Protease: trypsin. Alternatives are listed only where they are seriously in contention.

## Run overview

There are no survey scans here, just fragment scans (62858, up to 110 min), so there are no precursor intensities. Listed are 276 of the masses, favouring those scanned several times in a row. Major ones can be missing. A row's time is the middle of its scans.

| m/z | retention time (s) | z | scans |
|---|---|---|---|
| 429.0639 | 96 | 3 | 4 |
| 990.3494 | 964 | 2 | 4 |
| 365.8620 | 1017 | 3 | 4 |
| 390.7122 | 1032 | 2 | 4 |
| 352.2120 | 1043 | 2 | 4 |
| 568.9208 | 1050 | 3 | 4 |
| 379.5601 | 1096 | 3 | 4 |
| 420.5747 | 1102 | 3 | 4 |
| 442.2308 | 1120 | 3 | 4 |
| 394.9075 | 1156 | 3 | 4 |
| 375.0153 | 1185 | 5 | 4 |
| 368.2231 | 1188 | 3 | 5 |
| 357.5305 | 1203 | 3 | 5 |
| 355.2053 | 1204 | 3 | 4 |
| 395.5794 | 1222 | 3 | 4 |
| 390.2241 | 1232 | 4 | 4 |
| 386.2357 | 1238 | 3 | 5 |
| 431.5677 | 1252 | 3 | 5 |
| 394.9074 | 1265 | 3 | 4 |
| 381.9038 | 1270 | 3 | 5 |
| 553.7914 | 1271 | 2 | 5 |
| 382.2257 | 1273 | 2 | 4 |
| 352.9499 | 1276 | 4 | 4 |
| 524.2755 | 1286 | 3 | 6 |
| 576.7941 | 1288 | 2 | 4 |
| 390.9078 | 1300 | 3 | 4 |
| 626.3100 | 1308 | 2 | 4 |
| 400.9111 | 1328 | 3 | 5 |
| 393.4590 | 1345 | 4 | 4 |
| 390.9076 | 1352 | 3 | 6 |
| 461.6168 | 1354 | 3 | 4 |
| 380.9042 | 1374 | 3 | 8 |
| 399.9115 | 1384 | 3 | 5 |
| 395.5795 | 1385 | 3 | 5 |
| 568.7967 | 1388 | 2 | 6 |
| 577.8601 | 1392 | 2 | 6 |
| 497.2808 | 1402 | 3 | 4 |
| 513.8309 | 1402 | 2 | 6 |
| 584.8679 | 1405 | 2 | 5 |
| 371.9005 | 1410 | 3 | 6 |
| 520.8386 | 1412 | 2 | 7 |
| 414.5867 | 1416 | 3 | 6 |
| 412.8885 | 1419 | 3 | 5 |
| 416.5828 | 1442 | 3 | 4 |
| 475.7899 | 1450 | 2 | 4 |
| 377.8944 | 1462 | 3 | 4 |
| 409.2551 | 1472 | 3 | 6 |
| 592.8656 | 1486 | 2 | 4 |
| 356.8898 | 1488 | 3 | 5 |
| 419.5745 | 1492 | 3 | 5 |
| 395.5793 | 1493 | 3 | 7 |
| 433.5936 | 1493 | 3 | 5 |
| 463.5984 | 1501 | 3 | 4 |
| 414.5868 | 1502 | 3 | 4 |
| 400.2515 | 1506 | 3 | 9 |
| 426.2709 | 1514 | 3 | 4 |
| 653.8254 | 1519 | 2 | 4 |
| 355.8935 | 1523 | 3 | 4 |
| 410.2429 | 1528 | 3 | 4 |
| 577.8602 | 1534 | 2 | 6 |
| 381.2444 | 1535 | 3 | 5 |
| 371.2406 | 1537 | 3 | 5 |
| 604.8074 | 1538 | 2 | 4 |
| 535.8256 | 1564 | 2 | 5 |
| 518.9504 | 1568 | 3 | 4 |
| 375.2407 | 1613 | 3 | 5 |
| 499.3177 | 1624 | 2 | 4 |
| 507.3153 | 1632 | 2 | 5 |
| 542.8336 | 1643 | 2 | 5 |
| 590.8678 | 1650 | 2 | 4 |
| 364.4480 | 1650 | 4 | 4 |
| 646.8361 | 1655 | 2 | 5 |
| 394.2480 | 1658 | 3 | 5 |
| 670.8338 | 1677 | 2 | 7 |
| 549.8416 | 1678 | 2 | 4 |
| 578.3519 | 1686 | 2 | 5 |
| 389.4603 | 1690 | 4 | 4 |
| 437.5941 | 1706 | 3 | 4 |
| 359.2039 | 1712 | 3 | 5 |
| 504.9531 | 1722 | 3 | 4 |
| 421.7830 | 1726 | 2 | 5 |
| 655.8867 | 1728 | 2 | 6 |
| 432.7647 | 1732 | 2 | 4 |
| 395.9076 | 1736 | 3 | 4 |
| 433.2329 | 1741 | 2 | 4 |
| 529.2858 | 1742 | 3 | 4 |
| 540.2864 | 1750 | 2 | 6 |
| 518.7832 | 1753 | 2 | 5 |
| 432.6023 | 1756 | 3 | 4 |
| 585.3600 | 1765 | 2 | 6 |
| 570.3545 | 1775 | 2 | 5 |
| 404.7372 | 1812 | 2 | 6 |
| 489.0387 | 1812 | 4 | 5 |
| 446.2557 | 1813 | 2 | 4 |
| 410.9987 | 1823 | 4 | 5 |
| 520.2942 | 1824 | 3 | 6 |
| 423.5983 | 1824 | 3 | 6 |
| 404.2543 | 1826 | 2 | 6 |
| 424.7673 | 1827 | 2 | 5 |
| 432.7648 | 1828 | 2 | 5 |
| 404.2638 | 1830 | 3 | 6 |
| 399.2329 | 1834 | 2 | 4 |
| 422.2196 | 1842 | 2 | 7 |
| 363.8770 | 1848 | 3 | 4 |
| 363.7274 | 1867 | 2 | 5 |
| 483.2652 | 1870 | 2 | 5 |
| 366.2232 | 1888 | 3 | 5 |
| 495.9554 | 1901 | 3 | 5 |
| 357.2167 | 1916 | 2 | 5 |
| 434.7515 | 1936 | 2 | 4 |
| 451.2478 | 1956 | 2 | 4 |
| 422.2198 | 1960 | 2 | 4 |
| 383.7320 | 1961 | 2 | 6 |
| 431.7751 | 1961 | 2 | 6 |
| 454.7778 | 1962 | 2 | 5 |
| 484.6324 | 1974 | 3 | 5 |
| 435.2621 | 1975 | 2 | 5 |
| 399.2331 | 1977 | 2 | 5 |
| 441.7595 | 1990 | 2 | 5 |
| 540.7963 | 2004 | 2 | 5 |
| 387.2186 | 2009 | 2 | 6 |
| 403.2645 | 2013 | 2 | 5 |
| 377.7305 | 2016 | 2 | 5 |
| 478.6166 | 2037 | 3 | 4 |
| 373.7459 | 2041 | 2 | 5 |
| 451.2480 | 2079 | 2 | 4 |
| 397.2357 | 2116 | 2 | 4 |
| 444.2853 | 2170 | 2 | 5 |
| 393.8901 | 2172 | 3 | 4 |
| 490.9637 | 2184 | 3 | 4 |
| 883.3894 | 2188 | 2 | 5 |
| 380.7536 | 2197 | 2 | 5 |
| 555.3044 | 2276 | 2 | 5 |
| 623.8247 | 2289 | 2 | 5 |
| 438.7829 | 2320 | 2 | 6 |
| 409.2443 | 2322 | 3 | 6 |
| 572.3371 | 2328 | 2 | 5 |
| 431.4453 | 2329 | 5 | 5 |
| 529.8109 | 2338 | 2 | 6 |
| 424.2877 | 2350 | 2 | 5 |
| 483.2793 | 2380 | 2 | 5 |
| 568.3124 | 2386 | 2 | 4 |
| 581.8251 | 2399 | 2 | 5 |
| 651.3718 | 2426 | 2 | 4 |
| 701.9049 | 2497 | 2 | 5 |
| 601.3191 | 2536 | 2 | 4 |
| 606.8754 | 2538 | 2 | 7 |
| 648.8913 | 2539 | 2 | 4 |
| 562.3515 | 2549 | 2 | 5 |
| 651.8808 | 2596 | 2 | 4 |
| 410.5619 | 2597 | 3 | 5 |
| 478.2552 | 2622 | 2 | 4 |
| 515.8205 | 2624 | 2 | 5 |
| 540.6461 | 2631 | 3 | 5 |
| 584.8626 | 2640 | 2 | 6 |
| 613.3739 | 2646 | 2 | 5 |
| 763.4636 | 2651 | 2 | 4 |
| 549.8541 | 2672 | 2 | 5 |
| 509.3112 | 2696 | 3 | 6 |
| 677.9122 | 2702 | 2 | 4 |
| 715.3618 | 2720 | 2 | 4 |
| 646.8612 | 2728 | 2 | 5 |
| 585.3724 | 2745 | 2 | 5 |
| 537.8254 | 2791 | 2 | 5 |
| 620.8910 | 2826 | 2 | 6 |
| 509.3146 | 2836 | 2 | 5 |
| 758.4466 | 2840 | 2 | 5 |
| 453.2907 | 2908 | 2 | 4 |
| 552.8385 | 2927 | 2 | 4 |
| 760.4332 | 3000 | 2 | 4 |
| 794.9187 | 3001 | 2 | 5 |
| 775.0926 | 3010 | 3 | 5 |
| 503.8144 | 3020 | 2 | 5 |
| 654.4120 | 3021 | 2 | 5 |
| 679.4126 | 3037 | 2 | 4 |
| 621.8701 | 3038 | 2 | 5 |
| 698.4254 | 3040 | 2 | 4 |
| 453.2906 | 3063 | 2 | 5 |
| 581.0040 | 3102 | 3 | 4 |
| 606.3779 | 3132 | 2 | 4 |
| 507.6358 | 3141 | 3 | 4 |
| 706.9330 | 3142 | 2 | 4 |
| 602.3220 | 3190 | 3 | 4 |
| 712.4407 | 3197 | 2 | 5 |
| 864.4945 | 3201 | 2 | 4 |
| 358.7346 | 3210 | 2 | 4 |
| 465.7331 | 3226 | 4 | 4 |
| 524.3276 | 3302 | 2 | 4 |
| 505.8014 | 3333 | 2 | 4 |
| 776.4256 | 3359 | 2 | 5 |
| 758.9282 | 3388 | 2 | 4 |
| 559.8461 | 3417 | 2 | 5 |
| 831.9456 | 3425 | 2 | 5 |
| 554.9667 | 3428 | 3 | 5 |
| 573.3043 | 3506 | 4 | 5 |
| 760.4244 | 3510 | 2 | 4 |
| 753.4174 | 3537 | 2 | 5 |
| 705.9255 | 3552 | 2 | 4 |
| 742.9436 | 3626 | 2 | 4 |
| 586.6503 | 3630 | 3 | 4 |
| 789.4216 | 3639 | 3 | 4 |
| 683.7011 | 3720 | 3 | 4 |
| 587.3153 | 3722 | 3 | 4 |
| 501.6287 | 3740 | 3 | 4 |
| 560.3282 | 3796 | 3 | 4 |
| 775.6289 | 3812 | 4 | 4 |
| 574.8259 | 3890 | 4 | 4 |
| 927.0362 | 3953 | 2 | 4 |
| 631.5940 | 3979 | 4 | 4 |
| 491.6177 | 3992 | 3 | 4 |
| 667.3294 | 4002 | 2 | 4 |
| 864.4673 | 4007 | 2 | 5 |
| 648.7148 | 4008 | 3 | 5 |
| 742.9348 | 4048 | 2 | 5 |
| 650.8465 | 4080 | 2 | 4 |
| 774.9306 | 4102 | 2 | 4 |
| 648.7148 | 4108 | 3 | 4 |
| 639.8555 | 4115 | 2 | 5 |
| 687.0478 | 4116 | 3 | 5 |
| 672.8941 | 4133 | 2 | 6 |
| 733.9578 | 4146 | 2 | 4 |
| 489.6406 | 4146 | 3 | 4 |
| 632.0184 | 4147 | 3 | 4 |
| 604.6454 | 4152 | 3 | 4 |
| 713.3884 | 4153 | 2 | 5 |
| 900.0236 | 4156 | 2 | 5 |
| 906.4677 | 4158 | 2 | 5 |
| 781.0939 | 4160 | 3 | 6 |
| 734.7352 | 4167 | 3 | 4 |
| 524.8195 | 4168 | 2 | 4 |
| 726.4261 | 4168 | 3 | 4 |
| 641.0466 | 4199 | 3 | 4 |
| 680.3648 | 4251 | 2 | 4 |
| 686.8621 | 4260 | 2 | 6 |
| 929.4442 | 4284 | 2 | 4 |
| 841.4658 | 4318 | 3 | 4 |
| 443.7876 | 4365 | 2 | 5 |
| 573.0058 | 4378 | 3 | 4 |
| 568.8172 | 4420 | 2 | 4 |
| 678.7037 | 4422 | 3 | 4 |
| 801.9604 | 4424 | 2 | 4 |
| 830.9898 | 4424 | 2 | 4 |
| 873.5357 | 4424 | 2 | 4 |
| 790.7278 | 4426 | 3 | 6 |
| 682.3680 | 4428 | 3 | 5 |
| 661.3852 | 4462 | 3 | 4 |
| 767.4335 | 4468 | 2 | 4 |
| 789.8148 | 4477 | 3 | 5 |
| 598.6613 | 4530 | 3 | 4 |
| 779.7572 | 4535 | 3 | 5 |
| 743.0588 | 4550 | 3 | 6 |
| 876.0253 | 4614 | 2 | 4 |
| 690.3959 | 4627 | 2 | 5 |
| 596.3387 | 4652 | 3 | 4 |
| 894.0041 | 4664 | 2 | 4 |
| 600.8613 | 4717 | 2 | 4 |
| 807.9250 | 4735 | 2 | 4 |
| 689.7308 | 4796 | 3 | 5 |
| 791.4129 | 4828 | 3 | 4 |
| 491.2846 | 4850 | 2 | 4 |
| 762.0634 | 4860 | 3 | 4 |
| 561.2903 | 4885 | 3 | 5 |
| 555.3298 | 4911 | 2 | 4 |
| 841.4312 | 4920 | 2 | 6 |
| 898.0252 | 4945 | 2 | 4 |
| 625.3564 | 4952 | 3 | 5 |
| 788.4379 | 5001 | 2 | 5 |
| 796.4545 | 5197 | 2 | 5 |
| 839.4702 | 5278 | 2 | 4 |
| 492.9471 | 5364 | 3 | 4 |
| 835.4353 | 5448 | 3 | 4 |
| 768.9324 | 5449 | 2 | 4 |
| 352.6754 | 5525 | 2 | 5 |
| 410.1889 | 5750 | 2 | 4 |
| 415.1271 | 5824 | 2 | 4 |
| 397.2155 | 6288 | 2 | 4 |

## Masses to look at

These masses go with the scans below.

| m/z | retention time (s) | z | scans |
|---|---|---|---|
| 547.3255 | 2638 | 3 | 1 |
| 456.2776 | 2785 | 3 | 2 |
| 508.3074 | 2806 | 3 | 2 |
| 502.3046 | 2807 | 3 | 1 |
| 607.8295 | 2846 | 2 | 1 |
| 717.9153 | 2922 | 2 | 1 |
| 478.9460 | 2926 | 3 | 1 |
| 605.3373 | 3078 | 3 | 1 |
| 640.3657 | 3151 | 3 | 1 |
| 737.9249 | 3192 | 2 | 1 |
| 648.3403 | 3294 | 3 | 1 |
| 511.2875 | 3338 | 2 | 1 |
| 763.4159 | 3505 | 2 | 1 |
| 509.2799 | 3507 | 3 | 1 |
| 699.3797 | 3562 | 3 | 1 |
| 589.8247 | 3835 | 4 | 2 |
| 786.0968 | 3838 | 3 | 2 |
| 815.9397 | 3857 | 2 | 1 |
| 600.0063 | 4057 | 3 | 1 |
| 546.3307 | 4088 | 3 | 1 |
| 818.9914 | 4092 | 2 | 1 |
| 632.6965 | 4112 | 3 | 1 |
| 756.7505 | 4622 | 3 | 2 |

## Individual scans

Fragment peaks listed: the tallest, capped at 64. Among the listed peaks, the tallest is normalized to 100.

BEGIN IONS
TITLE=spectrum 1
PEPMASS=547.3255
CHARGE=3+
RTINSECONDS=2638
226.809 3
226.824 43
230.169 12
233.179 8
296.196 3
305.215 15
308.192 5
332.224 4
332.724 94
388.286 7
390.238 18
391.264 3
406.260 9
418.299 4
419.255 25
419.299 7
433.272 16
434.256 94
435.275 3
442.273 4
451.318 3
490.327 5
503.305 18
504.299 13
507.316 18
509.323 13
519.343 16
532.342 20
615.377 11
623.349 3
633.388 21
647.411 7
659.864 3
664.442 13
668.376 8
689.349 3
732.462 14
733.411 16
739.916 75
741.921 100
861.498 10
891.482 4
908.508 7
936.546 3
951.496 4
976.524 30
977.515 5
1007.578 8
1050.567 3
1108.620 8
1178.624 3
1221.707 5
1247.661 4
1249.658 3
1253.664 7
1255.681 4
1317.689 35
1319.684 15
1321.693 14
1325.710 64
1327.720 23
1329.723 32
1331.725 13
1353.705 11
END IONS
Labelled peaks:
664.442: y3
332.724: y3^2
390.238: y4^2
908.508: y5
1007.578: y6
504.299: y6^2
1108.620: y7
1221.707: y8
419.255: b1
532.342: b2
633.388: b3
732.462: b4
861.498: b5
976.524: b6
647.411: y3-NH3
891.482: y5-NH3
615.377: b3-H2O
391.264: a1
305.215: cleaved tag
Shortlist:
- [TMTpro]-NLTVEDGK[TMTpro]R, secure, 99%

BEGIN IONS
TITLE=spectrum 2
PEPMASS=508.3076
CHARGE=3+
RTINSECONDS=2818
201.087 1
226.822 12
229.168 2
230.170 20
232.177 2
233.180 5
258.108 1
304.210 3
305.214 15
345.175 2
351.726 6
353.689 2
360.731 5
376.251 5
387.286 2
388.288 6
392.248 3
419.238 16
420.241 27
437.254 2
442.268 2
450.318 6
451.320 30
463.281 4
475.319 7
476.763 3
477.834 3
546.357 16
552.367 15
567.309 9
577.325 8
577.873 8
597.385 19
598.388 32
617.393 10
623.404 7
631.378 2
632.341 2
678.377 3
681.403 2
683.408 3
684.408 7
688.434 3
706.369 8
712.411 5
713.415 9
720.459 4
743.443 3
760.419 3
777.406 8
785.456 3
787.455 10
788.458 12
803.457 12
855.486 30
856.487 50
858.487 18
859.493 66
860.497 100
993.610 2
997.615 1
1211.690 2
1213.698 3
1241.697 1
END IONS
Labelled peaks:
451.320: y1
552.367: y2
623.404: y3
720.459: y4
360.731: y4^2
376.251: b1
475.319: b2
546.357: b3
617.393: b4
688.434: b5
803.457: b6
351.726: y4-H2O^2
305.214: cleaved tag
Shortlist:
- [TMTpro]-AVAAADPATK[TMTpro], secure, 99%

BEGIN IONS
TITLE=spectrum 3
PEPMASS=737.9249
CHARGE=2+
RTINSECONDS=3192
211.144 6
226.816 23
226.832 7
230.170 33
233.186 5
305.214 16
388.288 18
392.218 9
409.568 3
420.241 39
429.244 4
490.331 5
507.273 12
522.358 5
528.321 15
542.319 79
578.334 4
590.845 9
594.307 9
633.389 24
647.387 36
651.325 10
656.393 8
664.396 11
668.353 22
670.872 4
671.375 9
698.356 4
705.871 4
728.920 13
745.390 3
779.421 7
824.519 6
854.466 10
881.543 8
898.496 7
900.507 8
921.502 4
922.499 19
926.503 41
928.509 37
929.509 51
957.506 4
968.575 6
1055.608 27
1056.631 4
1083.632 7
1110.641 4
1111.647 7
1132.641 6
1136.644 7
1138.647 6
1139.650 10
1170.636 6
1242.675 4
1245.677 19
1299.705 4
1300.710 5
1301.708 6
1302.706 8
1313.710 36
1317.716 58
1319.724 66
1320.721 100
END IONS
Labelled peaks:
392.218: y3
824.519: y4
881.543: y5
968.575: y6
1055.608: y7
420.241: b1
507.273: b2
594.307: b3
651.325: b4
1083.632: b5
542.319: b5^2
590.845: b6^2
647.387: b7^2
728.920: precursor-H2O^2
664.396: int(SSGK[TMTpro])
305.214: cleaved tag
Shortlist:
- [TMTpro]-DSSGK[TMTpro]PLY, secure, 99%

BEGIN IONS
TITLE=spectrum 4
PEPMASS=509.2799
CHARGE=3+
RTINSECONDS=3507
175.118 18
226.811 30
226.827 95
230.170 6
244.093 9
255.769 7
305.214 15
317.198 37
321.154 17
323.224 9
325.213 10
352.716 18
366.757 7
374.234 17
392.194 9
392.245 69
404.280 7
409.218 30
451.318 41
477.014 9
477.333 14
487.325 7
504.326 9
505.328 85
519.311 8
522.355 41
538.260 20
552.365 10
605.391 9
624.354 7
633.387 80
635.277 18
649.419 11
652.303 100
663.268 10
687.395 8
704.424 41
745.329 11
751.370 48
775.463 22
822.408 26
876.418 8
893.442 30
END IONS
Labelled peaks:
175.118: y1
409.218: y3
538.260: y4
652.303: y5
751.370: y6
822.408: y7
893.442: y8
392.245: b1
505.328: b2
633.387: b3
704.424: b4
775.463: b5
321.154: y2-NH3
392.194: y3-NH3
635.277: y5-NH3
876.418: y8-NH3
687.395: b4-NH3
477.333: a2
605.391: a3
244.093: int(NE)
305.214: cleaved tag
Shortlist:
- [TMTpro]-SLQAAVNEAYR, secure, 99%

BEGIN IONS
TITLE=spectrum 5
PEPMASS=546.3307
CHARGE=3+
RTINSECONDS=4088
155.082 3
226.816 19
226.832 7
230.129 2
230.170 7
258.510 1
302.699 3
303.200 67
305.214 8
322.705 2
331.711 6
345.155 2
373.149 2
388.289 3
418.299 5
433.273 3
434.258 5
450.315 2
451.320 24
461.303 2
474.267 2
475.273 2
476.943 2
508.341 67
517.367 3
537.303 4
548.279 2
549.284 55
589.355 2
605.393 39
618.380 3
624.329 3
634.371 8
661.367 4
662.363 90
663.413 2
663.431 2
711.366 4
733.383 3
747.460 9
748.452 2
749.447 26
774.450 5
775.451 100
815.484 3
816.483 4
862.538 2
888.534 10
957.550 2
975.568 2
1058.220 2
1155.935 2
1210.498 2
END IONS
Labelled peaks:
451.320: y1
508.341: y2
605.393: y3
303.200: y3^2
331.711: y4^2
749.447: y5
862.538: y6
434.258: b1
549.284: b2
662.363: b3
775.451: b4
888.534: b5
975.568: b6
957.550: b6-H2O
634.371: a3
747.460: a4
155.082: int(GP)
305.214: cleaved tag
Shortlist:
- [TMTpro]-EDLLISGPGK[TMTpro], secure, 99%

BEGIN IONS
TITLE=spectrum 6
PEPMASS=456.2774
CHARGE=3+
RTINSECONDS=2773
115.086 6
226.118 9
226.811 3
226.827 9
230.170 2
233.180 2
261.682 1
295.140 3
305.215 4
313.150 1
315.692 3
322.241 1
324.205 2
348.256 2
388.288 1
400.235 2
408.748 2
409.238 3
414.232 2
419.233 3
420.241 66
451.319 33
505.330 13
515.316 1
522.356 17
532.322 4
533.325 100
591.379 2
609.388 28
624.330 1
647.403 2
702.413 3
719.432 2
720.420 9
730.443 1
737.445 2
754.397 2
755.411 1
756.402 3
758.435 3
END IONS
Labelled peaks:
451.319: y1
522.356: y2
261.682: y2^2
609.388: y3
737.445: y4
420.241: b1
533.325: b2
758.435: b4
591.379: y3-H2O
719.432: y4-H2O
720.420: y4-NH3
408.748: y5-H2O^2
409.238: y5-NH3^2
515.316: b2-H2O
505.330: a2
730.443: a4
226.118: int(PQ)
295.140: int(PQS-H2O)
313.150: int(PQS)
305.215: cleaved tag
Shortlist:
- [TMTpro]-DLPQSAK[TMTpro], secure, 99%

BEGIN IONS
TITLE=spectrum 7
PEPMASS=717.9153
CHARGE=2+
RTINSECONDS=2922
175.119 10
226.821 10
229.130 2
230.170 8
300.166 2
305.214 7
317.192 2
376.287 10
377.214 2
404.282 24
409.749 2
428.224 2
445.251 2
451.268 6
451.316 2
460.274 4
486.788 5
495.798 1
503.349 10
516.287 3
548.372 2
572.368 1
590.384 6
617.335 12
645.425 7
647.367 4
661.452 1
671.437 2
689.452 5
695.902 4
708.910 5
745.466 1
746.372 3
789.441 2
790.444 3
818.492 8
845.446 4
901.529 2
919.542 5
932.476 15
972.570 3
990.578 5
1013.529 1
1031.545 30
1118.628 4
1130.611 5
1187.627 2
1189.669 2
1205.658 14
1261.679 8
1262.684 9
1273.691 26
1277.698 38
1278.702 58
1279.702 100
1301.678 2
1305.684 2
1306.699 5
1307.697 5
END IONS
Labelled peaks:
175.119: y1
317.192: y3
445.251: y4
516.287: y5
617.335: y6
746.372: y7
845.446: y8
932.476: y9
1031.545: y10
404.282: b1
503.349: b2
590.384: b3
689.452: b4
818.492: b5
919.542: b6
990.578: b7
1118.628: b8
1189.669: b9
229.130: y2-NH3
300.166: y3-NH3
428.224: y4-NH3
1013.529: y10-H2O
572.368: b3-H2O
671.437: b4-H2O
901.529: b6-H2O
972.570: b7-H2O
376.287: a1
661.452: a4
708.910: precursor-H2O^2
305.214: cleaved tag
Shortlist:
- [TMTpro]-VVSVETAQAAR, secure, 99%

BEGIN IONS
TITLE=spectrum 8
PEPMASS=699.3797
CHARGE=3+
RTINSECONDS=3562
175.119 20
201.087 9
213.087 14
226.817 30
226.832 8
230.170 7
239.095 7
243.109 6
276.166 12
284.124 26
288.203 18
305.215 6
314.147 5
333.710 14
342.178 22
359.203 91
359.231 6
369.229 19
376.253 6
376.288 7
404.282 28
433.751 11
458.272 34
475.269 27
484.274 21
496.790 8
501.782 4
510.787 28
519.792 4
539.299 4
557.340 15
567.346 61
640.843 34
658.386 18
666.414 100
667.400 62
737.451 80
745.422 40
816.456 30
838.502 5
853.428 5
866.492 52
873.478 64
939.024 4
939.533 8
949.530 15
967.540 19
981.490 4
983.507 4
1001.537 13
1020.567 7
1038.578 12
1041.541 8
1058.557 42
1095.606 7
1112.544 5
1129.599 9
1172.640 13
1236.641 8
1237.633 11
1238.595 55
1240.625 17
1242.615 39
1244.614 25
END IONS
Labelled peaks:
175.119: y1
359.203: y3
458.272: y4
557.340: y5
658.386: y6
745.422: y7
816.456: y8
873.478: y9
1001.537: y10
1058.557: y11
1129.599: y12
404.282: b1
567.346: b2
666.414: b3
737.451: b4
866.492: b5
967.540: b6
1038.578: b7
1095.606: b8
342.178: y3-NH3
949.530: b6-H2O
1020.567: b7-H2O
376.288: a1
838.502: a5
201.087: int(AE)
243.109: int(GQG)
314.147: int(AGQG)
305.215: cleaved tag
Shortlist:
- [TMTpro]-VYVAETAGQGASTVVPSR, secure, 99%

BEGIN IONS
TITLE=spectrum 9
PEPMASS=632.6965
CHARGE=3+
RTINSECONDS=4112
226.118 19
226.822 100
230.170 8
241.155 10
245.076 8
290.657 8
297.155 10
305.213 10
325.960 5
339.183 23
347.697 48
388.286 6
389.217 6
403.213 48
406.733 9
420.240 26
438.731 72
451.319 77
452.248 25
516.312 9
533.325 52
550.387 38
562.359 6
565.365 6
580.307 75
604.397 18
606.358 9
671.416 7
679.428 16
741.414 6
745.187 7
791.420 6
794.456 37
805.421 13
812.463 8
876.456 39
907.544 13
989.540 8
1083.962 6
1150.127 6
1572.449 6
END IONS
Labelled peaks:
451.319: y1
550.387: y2
679.428: y3
794.456: y4
907.544: y5
452.248: b1
580.307: b2
805.421: b4
876.456: b5
989.540: b6
389.217: y4-NH3^2
516.312: b2-CH4SO
812.463: b5-CH4SO
297.155: int(PQA)
305.213: cleaved tag
Shortlist:
- [TMTpro]-M[Oxidation]QPQAIIDEVK[TMTpro], secure, 99%

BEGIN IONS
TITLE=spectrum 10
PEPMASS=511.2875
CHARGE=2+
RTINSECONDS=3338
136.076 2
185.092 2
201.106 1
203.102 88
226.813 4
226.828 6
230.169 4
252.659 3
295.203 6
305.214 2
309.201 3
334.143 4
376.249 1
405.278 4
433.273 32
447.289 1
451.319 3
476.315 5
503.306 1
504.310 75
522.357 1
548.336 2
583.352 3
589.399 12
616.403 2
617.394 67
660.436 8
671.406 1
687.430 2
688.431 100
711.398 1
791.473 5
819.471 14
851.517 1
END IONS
Labelled peaks:
203.102: y2
334.143: y3
433.273: b1
504.310: b2
617.394: b3
688.431: b4
819.471: b5
185.092: y2-H2O
671.406: b4-NH3
405.278: a1
476.315: a2
589.399: a3
660.436: a4
791.473: a5
305.214: cleaved tag
Shortlist:
- [TMTpro]-QAIAMPS, favoured, 80%
- something unlisted, outside chance, 20%

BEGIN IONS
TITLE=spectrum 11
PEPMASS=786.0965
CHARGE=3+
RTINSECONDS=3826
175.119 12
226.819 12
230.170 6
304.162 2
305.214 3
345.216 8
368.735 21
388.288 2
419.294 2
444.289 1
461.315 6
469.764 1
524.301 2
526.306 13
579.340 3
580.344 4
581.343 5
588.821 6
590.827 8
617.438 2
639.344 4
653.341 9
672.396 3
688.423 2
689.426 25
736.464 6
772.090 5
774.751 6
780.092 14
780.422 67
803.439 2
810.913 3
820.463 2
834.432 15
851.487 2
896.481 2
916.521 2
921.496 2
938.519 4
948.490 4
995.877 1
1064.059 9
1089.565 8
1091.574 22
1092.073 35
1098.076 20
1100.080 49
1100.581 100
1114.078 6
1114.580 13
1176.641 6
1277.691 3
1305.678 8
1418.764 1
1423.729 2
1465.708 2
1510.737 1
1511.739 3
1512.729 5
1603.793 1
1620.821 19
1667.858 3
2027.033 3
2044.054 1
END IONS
Labelled peaks:
175.119: y1
304.162: y2
736.464: y3
368.735: y3^2
851.487: y4
938.519: y5
469.764: y5^2
526.306: y6^2
590.827: y7^2
1423.729: y9
1667.858: y11
834.432: y11^2
948.490: y13^2
461.315: b1
689.426: b3
345.216: b3^2
820.463: b4
524.301: b6^2
1176.641: b7
588.821: b7^2
1305.678: b8
653.341: b8^2
1418.764: b9
1620.821: b11
810.913: b11^2
921.496: y5-NH3
672.396: b3-NH3
803.439: b4-NH3
916.521: b5-NH3
1603.793: b11-NH3
1277.691: a8
780.092: precursor-H2O^3
780.422: precursor-NH3^3
305.214: cleaved tag
Shortlist:
- [TMTpro]-RLDMLNEELSDK[TMTpro]ER, secure, 99%

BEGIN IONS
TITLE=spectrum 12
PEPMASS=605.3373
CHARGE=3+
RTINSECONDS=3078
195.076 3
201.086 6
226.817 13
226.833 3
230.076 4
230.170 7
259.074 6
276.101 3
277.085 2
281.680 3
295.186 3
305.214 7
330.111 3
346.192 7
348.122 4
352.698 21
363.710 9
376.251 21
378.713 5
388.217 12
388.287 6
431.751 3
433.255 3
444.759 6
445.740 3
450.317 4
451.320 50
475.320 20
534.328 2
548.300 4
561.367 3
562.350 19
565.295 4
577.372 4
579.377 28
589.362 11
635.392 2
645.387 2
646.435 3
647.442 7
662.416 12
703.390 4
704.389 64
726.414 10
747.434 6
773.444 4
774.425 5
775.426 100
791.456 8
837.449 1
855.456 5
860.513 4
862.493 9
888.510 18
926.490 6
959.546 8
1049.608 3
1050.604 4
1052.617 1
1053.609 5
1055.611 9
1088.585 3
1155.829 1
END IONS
Labelled peaks:
451.320: y1
579.377: y2
726.414: y3
363.710: y3^2
855.456: y4
926.490: y5
376.251: b1
475.320: b2
589.362: b3
704.389: b4
775.426: b5
888.510: b6
959.546: b7
1088.585: b8
562.350: y2-NH3
281.680: y2-NH3^2
662.416: y3-CH4SO
791.456: y4-CH4SO
837.449: y4-H2O
862.493: y5-CH4SO
561.367: a3
747.434: a5
860.513: a6
201.086: int(AE)
230.076: int(ND)
259.074: int(EM[Oxidation]-H2O)
276.101: int(M[Oxidation]Q)
277.085: int(EM[Oxidation])
330.111: int(AEM[Oxidation]-H2O)
348.122: int(AEM[Oxidation])
305.214: cleaved tag
Shortlist:
- [TMTpro]-AVNDAIAEM[Oxidation]QK[TMTpro], secure, 99%

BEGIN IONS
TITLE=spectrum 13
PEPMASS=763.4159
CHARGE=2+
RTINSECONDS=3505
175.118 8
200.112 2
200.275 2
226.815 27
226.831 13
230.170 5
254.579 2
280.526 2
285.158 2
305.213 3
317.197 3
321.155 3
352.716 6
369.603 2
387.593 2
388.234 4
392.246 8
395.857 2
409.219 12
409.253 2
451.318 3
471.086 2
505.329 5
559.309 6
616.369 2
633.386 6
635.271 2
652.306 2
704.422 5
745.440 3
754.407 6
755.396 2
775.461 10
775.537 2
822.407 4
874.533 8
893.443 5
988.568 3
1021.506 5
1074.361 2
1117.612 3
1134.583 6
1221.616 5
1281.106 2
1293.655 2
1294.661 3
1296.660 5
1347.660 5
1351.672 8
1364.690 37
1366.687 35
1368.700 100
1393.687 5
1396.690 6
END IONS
Same neutral mass as scan 4, at another charge and at about the same time. Shared peaks include scan 4's b3, b4, b5, y1, y3, y5, y7 and y8.
Labelled peaks:
175.118: y1
409.219: y3
652.306: y5
822.407: y7
893.443: y8
1021.506: y9
1134.583: y10
392.246: b1
505.329: b2
633.386: b3
704.422: b4
775.461: b5
874.533: b6
988.568: b7
1117.612: b8
321.155: y2-NH3
635.271: y5-NH3
616.369: b3-NH3
754.407: precursor-H2O^2
305.213: cleaved tag
Shortlist:
- [TMTpro]-SLQAAVNEAYR, secure, 99%

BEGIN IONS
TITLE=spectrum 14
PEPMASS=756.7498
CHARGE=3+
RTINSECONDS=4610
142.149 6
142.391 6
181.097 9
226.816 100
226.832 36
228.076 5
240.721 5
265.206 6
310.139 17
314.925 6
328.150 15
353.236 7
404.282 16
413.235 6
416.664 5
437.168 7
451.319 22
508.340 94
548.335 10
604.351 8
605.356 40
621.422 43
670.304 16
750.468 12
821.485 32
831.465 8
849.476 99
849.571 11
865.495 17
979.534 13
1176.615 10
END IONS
Labelled peaks:
451.319: y1
508.340: y2
621.422: y3
750.468: y4
865.495: y5
979.534: y6
404.282: b1
548.335: b3
605.356: b4
849.476: b6
1176.615: b9
831.465: b6-H2O
821.485: a6
310.139: int(PTE-H2O)
328.150: int(PTE)
670.304: int(PTELND)
Shortlist:
- [TMTpro]-VGSGPFPTELNDEIGK[TMTpro], secure, 99%

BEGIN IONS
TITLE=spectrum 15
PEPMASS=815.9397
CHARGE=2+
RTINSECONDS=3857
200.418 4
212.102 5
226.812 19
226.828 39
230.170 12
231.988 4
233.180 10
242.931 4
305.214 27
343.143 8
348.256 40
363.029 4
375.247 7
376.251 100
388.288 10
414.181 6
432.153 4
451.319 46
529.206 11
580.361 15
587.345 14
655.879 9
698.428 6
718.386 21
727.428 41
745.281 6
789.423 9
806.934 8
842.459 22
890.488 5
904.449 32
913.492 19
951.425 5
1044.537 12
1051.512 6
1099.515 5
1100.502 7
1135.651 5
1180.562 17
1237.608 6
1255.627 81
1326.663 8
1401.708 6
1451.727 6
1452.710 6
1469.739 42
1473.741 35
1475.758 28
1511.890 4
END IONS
Labelled peaks:
451.319: y1
580.361: y2
727.428: y3
842.459: y4
913.492: y5
1044.537: y6
1255.627: y8
376.251: b1
587.345: b3
718.386: b4
789.423: b5
904.449: b6
1051.512: b7
1180.562: b8
1237.608: y8-H2O
348.256: a1
806.934: precursor-H2O^2
212.102: int(PN)
343.143: int(PNM)
414.181: int(PNMA)
432.153: int(NMAD)
529.206: int(PNMAD)
305.214: cleaved tag
Shortlist:
- [TMTpro]-APNMADFEK[TMTpro], secure, 99%

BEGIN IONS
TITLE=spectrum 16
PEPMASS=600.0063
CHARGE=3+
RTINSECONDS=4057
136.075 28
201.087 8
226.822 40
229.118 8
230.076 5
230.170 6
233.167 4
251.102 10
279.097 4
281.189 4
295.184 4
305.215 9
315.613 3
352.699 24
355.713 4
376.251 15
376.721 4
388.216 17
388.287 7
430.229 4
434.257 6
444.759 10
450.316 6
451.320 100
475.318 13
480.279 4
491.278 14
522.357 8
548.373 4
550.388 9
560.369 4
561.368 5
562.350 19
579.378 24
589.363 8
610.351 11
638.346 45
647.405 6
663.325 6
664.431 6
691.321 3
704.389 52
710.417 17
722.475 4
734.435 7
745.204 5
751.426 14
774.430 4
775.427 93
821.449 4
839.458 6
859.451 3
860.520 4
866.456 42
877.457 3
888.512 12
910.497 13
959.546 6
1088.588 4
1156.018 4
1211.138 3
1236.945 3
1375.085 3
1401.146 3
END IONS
Relative to scan 12, the neutral mass is about 15.99 Da lighter. Shared peaks include that scan's b3, b4, b5, b6, b7, b8, y1 and y2. Moved by the same mass, divided by the ion's charge: scan 12's y3 to 710.417, y3^2 to 355.713, y4 to 839.458, y5 to 910.497.
Labelled peaks:
451.320: y1
579.378: y2
710.417: y3
355.713: y3^2
839.458: y4
910.497: y5
376.251: b1
475.318: b2
589.363: b3
704.389: b4
775.427: b5
888.512: b6
959.546: b7
1088.588: b8
562.350: y2-NH3
821.449: y4-H2O
561.368: a3
860.520: a6
201.087: int(AE)
230.076: int(ND)
305.215: cleaved tag
Shortlist:
- [TMTpro]-AVNDAIAEMQK[TMTpro], secure, 99%

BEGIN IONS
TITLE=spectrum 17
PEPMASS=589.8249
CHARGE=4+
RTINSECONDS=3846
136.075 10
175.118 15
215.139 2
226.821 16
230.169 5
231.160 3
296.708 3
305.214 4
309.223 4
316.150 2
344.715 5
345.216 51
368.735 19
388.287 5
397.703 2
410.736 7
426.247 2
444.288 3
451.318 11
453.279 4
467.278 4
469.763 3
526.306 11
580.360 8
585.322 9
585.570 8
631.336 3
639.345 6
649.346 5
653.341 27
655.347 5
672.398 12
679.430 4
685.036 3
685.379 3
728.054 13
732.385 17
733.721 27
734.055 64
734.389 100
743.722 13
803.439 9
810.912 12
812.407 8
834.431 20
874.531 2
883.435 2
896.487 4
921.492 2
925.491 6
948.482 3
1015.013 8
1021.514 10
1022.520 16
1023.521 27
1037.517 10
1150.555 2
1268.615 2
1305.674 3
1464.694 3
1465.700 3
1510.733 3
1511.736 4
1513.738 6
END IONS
The same neutral mass as scan 11, in a different charge state and at about the same time. Recurring here: that scan's b8^2, b11^2, y1, y3^2, y5^2, y6^2, y11^2 and y13^2.
Labelled peaks:
175.118: y1
368.735: y3^2
426.247: y4^2
469.763: y5^2
526.306: y6^2
655.347: y8^2
834.431: y11^2
948.482: y13^2
231.160: b1^2
345.216: b3^2
410.736: b4^2
467.278: b5^2
1305.674: b8
653.341: b8^2
810.912: b11^2
728.054: b13^3
921.492: y5-NH3
883.435: y12-NH3^2
672.398: b3-NH3
803.439: b4-NH3
585.322: precursor-H2O^4
585.570: precursor-NH3^4
316.150: int(LSD)
305.214: cleaved tag
Shortlist:
- [TMTpro]-RLDMLNEELSDK[TMTpro]ER, secure, 99%

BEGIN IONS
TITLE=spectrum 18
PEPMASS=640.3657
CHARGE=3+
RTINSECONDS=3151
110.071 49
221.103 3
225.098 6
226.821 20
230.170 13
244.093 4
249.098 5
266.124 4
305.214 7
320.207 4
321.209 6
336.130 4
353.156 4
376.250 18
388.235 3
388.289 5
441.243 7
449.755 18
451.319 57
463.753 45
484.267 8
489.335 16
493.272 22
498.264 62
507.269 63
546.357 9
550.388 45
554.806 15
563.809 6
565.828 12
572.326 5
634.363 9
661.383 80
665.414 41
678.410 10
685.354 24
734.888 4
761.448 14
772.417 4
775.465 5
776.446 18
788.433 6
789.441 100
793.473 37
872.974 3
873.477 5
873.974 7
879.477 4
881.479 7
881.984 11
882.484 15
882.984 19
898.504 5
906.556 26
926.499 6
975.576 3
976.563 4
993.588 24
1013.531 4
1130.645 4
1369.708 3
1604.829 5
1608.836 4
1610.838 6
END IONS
Labelled peaks:
451.319: y1
550.388: y2
665.414: y3
793.473: y4
906.556: y5
993.588: y6
1130.645: y7
565.828: y7^2
772.417: y11^2
376.250: b1
489.335: b2
546.357: b3
661.383: b4
789.441: b5
926.499: b6
463.753: b6^2
1013.531: b7
507.269: b7^2
563.809: b8^2
1369.708: b10
685.354: b10^2
734.888: b11^2
775.465: y4-H2O
776.446: y4-NH3
388.235: y4-H2O^2
975.576: y6-H2O
976.563: y6-NH3
498.264: b7-H2O^2
554.806: b8-H2O^2
761.448: a5
898.504: a6
634.363: precursor-H2O^3
225.098: int(HS)
244.093: int(DQ)
266.124: int(QH)
353.156: int(QHS)
110.071: imm H
305.214: cleaved tag
Shortlist:
- [TMTpro]-ALGDQHSLQDVK[TMTpro], secure, 99%

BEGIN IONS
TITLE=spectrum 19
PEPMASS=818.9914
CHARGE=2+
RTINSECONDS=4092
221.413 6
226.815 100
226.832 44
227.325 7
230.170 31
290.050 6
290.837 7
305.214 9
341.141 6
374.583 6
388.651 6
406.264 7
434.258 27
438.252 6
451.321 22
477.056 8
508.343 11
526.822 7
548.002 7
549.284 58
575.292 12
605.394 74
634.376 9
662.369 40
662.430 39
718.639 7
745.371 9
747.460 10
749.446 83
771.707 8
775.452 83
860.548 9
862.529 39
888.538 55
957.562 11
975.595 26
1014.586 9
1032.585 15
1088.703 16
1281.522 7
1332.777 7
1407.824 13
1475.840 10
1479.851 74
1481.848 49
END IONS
Same neutral mass as scan 5, at another charge and at about the same time. The peaks in common include scan 5's b3, b4, b5, y1, y2, y3, y5 and y6.
Labelled peaks:
451.321: y1
508.343: y2
605.394: y3
749.446: y5
862.529: y6
1088.703: y8
434.258: b1
549.284: b2
662.369: b3
775.452: b4
888.538: b5
1032.585: b7
957.562: b6-H2O
1014.586: b7-H2O
406.264: a1
634.376: a3
747.460: a4
305.214: cleaved tag
Shortlist:
- [TMTpro]-EDLLISGPGK[TMTpro], secure, 99%

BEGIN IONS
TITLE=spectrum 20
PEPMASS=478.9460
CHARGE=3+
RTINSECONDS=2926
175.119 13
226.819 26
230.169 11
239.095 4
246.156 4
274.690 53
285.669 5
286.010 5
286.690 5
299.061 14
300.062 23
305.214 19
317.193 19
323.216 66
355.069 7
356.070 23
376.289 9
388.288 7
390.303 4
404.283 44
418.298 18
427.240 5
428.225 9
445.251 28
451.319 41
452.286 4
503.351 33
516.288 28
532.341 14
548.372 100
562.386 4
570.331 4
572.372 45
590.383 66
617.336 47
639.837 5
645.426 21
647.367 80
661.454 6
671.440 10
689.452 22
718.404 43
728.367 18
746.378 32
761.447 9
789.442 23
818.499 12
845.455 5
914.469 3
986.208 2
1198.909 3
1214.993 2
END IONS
The same neutral mass as scan 7, in a different charge state and at about the same time. Recurring here: scan 7's b5, y1, y3, y4, y5, y6, y7 and y8.
Labelled peaks:
175.119: y1
246.156: y2
317.193: y3
445.251: y4
516.288: y5
617.336: y6
746.378: y7
845.455: y8
404.283: b1
503.351: b2
590.383: b3
689.452: b4
818.499: b5
427.240: y4-H2O
428.225: y4-NH3
728.367: y7-H2O
914.469: y9-H2O
572.372: b3-H2O
671.440: b4-H2O
376.289: a1
562.386: a3
661.454: a4
305.214: cleaved tag
Shortlist:
- [TMTpro]-VVSVETAQAAR, secure, 99%
Looks chimeric with: [TMTpro]-INDAAPPK[TMTpro], 3+, precursor 478.62. Ions: y1 451.319, b2 532.341, y2 548.372, y3 645.426, b3 647.367, b4 718.404, b5 789.442

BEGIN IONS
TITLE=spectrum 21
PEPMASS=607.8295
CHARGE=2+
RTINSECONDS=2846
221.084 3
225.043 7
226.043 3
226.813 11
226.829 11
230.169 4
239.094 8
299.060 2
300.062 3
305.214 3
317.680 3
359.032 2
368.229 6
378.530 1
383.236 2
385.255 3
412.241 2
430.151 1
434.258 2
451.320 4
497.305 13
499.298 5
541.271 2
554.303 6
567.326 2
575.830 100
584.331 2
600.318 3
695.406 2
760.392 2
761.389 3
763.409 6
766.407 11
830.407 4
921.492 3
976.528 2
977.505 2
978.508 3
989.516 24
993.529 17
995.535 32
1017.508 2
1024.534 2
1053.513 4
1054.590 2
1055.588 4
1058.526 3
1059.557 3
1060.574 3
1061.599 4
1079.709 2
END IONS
Labelled peaks:
385.255: y3
499.298: y4
763.409: y6
830.407: b4
368.229: y3-NH3
766.407: b4-CH4SO
575.830: precursor-CH4SO^2
305.214: cleaved tag
Shortlist:
- [TMTpro]-M[Oxidation]YTNPLR, probable, 90%

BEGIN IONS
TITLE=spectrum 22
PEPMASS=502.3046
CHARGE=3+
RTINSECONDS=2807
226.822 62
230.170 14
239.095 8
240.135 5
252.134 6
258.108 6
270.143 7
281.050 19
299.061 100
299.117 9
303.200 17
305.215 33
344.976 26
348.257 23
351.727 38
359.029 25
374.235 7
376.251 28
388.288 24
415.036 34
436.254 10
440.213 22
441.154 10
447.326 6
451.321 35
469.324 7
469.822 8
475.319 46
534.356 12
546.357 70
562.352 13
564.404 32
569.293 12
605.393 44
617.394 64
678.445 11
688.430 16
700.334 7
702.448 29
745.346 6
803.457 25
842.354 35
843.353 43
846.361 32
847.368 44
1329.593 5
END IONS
Compared with scan 2, this peptide measures about 18.01 Da lighter. Shared peaks include that scan's b1, b2, b3, b4, b5, b6 and y1. Shifted by that mass, divided by the ion's charge: that scan's y2 to 534.356, y3 to 605.393, y4 to 702.448, y4^2 to 351.727.
Labelled peaks:
451.321: y1
534.356: y2
605.393: y3
303.200: y3^2
702.448: y4
351.727: y4^2
376.251: b1
475.319: b2
546.357: b3
617.394: b4
688.430: b5
803.457: b6
348.257: a1
447.326: a2
252.134: int(PAT[Dehydrated])
258.108: int(AAD)
305.215: cleaved tag
Shortlist:
- [TMTpro]-AVAAADPAT[Dehydrated]K[TMTpro], probable, 90%

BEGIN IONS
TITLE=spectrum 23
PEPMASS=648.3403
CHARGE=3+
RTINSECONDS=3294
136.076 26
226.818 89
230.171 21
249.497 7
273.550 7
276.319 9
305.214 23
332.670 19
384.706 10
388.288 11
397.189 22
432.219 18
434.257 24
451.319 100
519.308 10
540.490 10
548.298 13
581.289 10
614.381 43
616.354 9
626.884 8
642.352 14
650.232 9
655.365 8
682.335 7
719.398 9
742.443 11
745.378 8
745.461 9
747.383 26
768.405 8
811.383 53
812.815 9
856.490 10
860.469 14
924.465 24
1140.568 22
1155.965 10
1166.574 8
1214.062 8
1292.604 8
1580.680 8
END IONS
Labelled peaks:
451.319: y1
614.381: y2
742.443: y3
856.490: y4
434.257: b1
581.289: b2
682.335: b3
811.383: b4
924.465: b5
747.383: b4-CH4SO
860.469: b5-CH4SO
136.076: imm Y
305.214: cleaved tag
Shortlist:
- [TMTpro]-EM[Oxidation]TEIYNQYK[TMTpro], secure, 99%

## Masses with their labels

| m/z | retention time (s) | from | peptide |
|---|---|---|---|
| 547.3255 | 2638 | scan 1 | [TMTpro]-NLTVEDGK[TMTpro]R |
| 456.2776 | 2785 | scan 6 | [TMTpro]-DLPQSAK[TMTpro] |
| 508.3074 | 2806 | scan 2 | [TMTpro]-AVAAADPATK[TMTpro] |
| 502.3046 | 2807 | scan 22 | [TMTpro]-AVAAADPAT[Dehydrated]K[TMTpro] |
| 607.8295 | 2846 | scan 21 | [TMTpro]-M[Oxidation]YTNPLR |
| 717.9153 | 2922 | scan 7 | [TMTpro]-VVSVETAQAAR |
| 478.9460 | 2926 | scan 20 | [TMTpro]-VVSVETAQAAR |
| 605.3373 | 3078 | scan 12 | [TMTpro]-AVNDAIAEM[Oxidation]QK[TMTpro] |
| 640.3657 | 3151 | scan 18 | [TMTpro]-ALGDQHSLQDVK[TMTpro] |
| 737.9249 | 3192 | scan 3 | [TMTpro]-DSSGK[TMTpro]PLY |
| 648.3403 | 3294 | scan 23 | [TMTpro]-EM[Oxidation]TEIYNQYK[TMTpro] |
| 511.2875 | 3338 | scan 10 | [TMTpro]-QAIAMPS (uncertain) |
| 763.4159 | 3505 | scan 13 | [TMTpro]-SLQAAVNEAYR |
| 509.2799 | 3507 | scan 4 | [TMTpro]-SLQAAVNEAYR |
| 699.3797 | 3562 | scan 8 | [TMTpro]-VYVAETAGQGASTVVPSR |
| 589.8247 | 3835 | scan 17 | [TMTpro]-RLDMLNEELSDK[TMTpro]ER |
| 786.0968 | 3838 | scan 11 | [TMTpro]-RLDMLNEELSDK[TMTpro]ER |
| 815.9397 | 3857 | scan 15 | [TMTpro]-APNMADFEK[TMTpro] |
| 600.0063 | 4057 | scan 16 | [TMTpro]-AVNDAIAEMQK[TMTpro] |
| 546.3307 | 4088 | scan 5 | [TMTpro]-EDLLISGPGK[TMTpro] |
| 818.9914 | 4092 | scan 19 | [TMTpro]-EDLLISGPGK[TMTpro] |
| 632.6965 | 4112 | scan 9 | [TMTpro]-M[Oxidation]QPQAIIDEVK[TMTpro] |
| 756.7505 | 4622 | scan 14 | [TMTpro]-VGSGPFPTELNDEIGK[TMTpro] |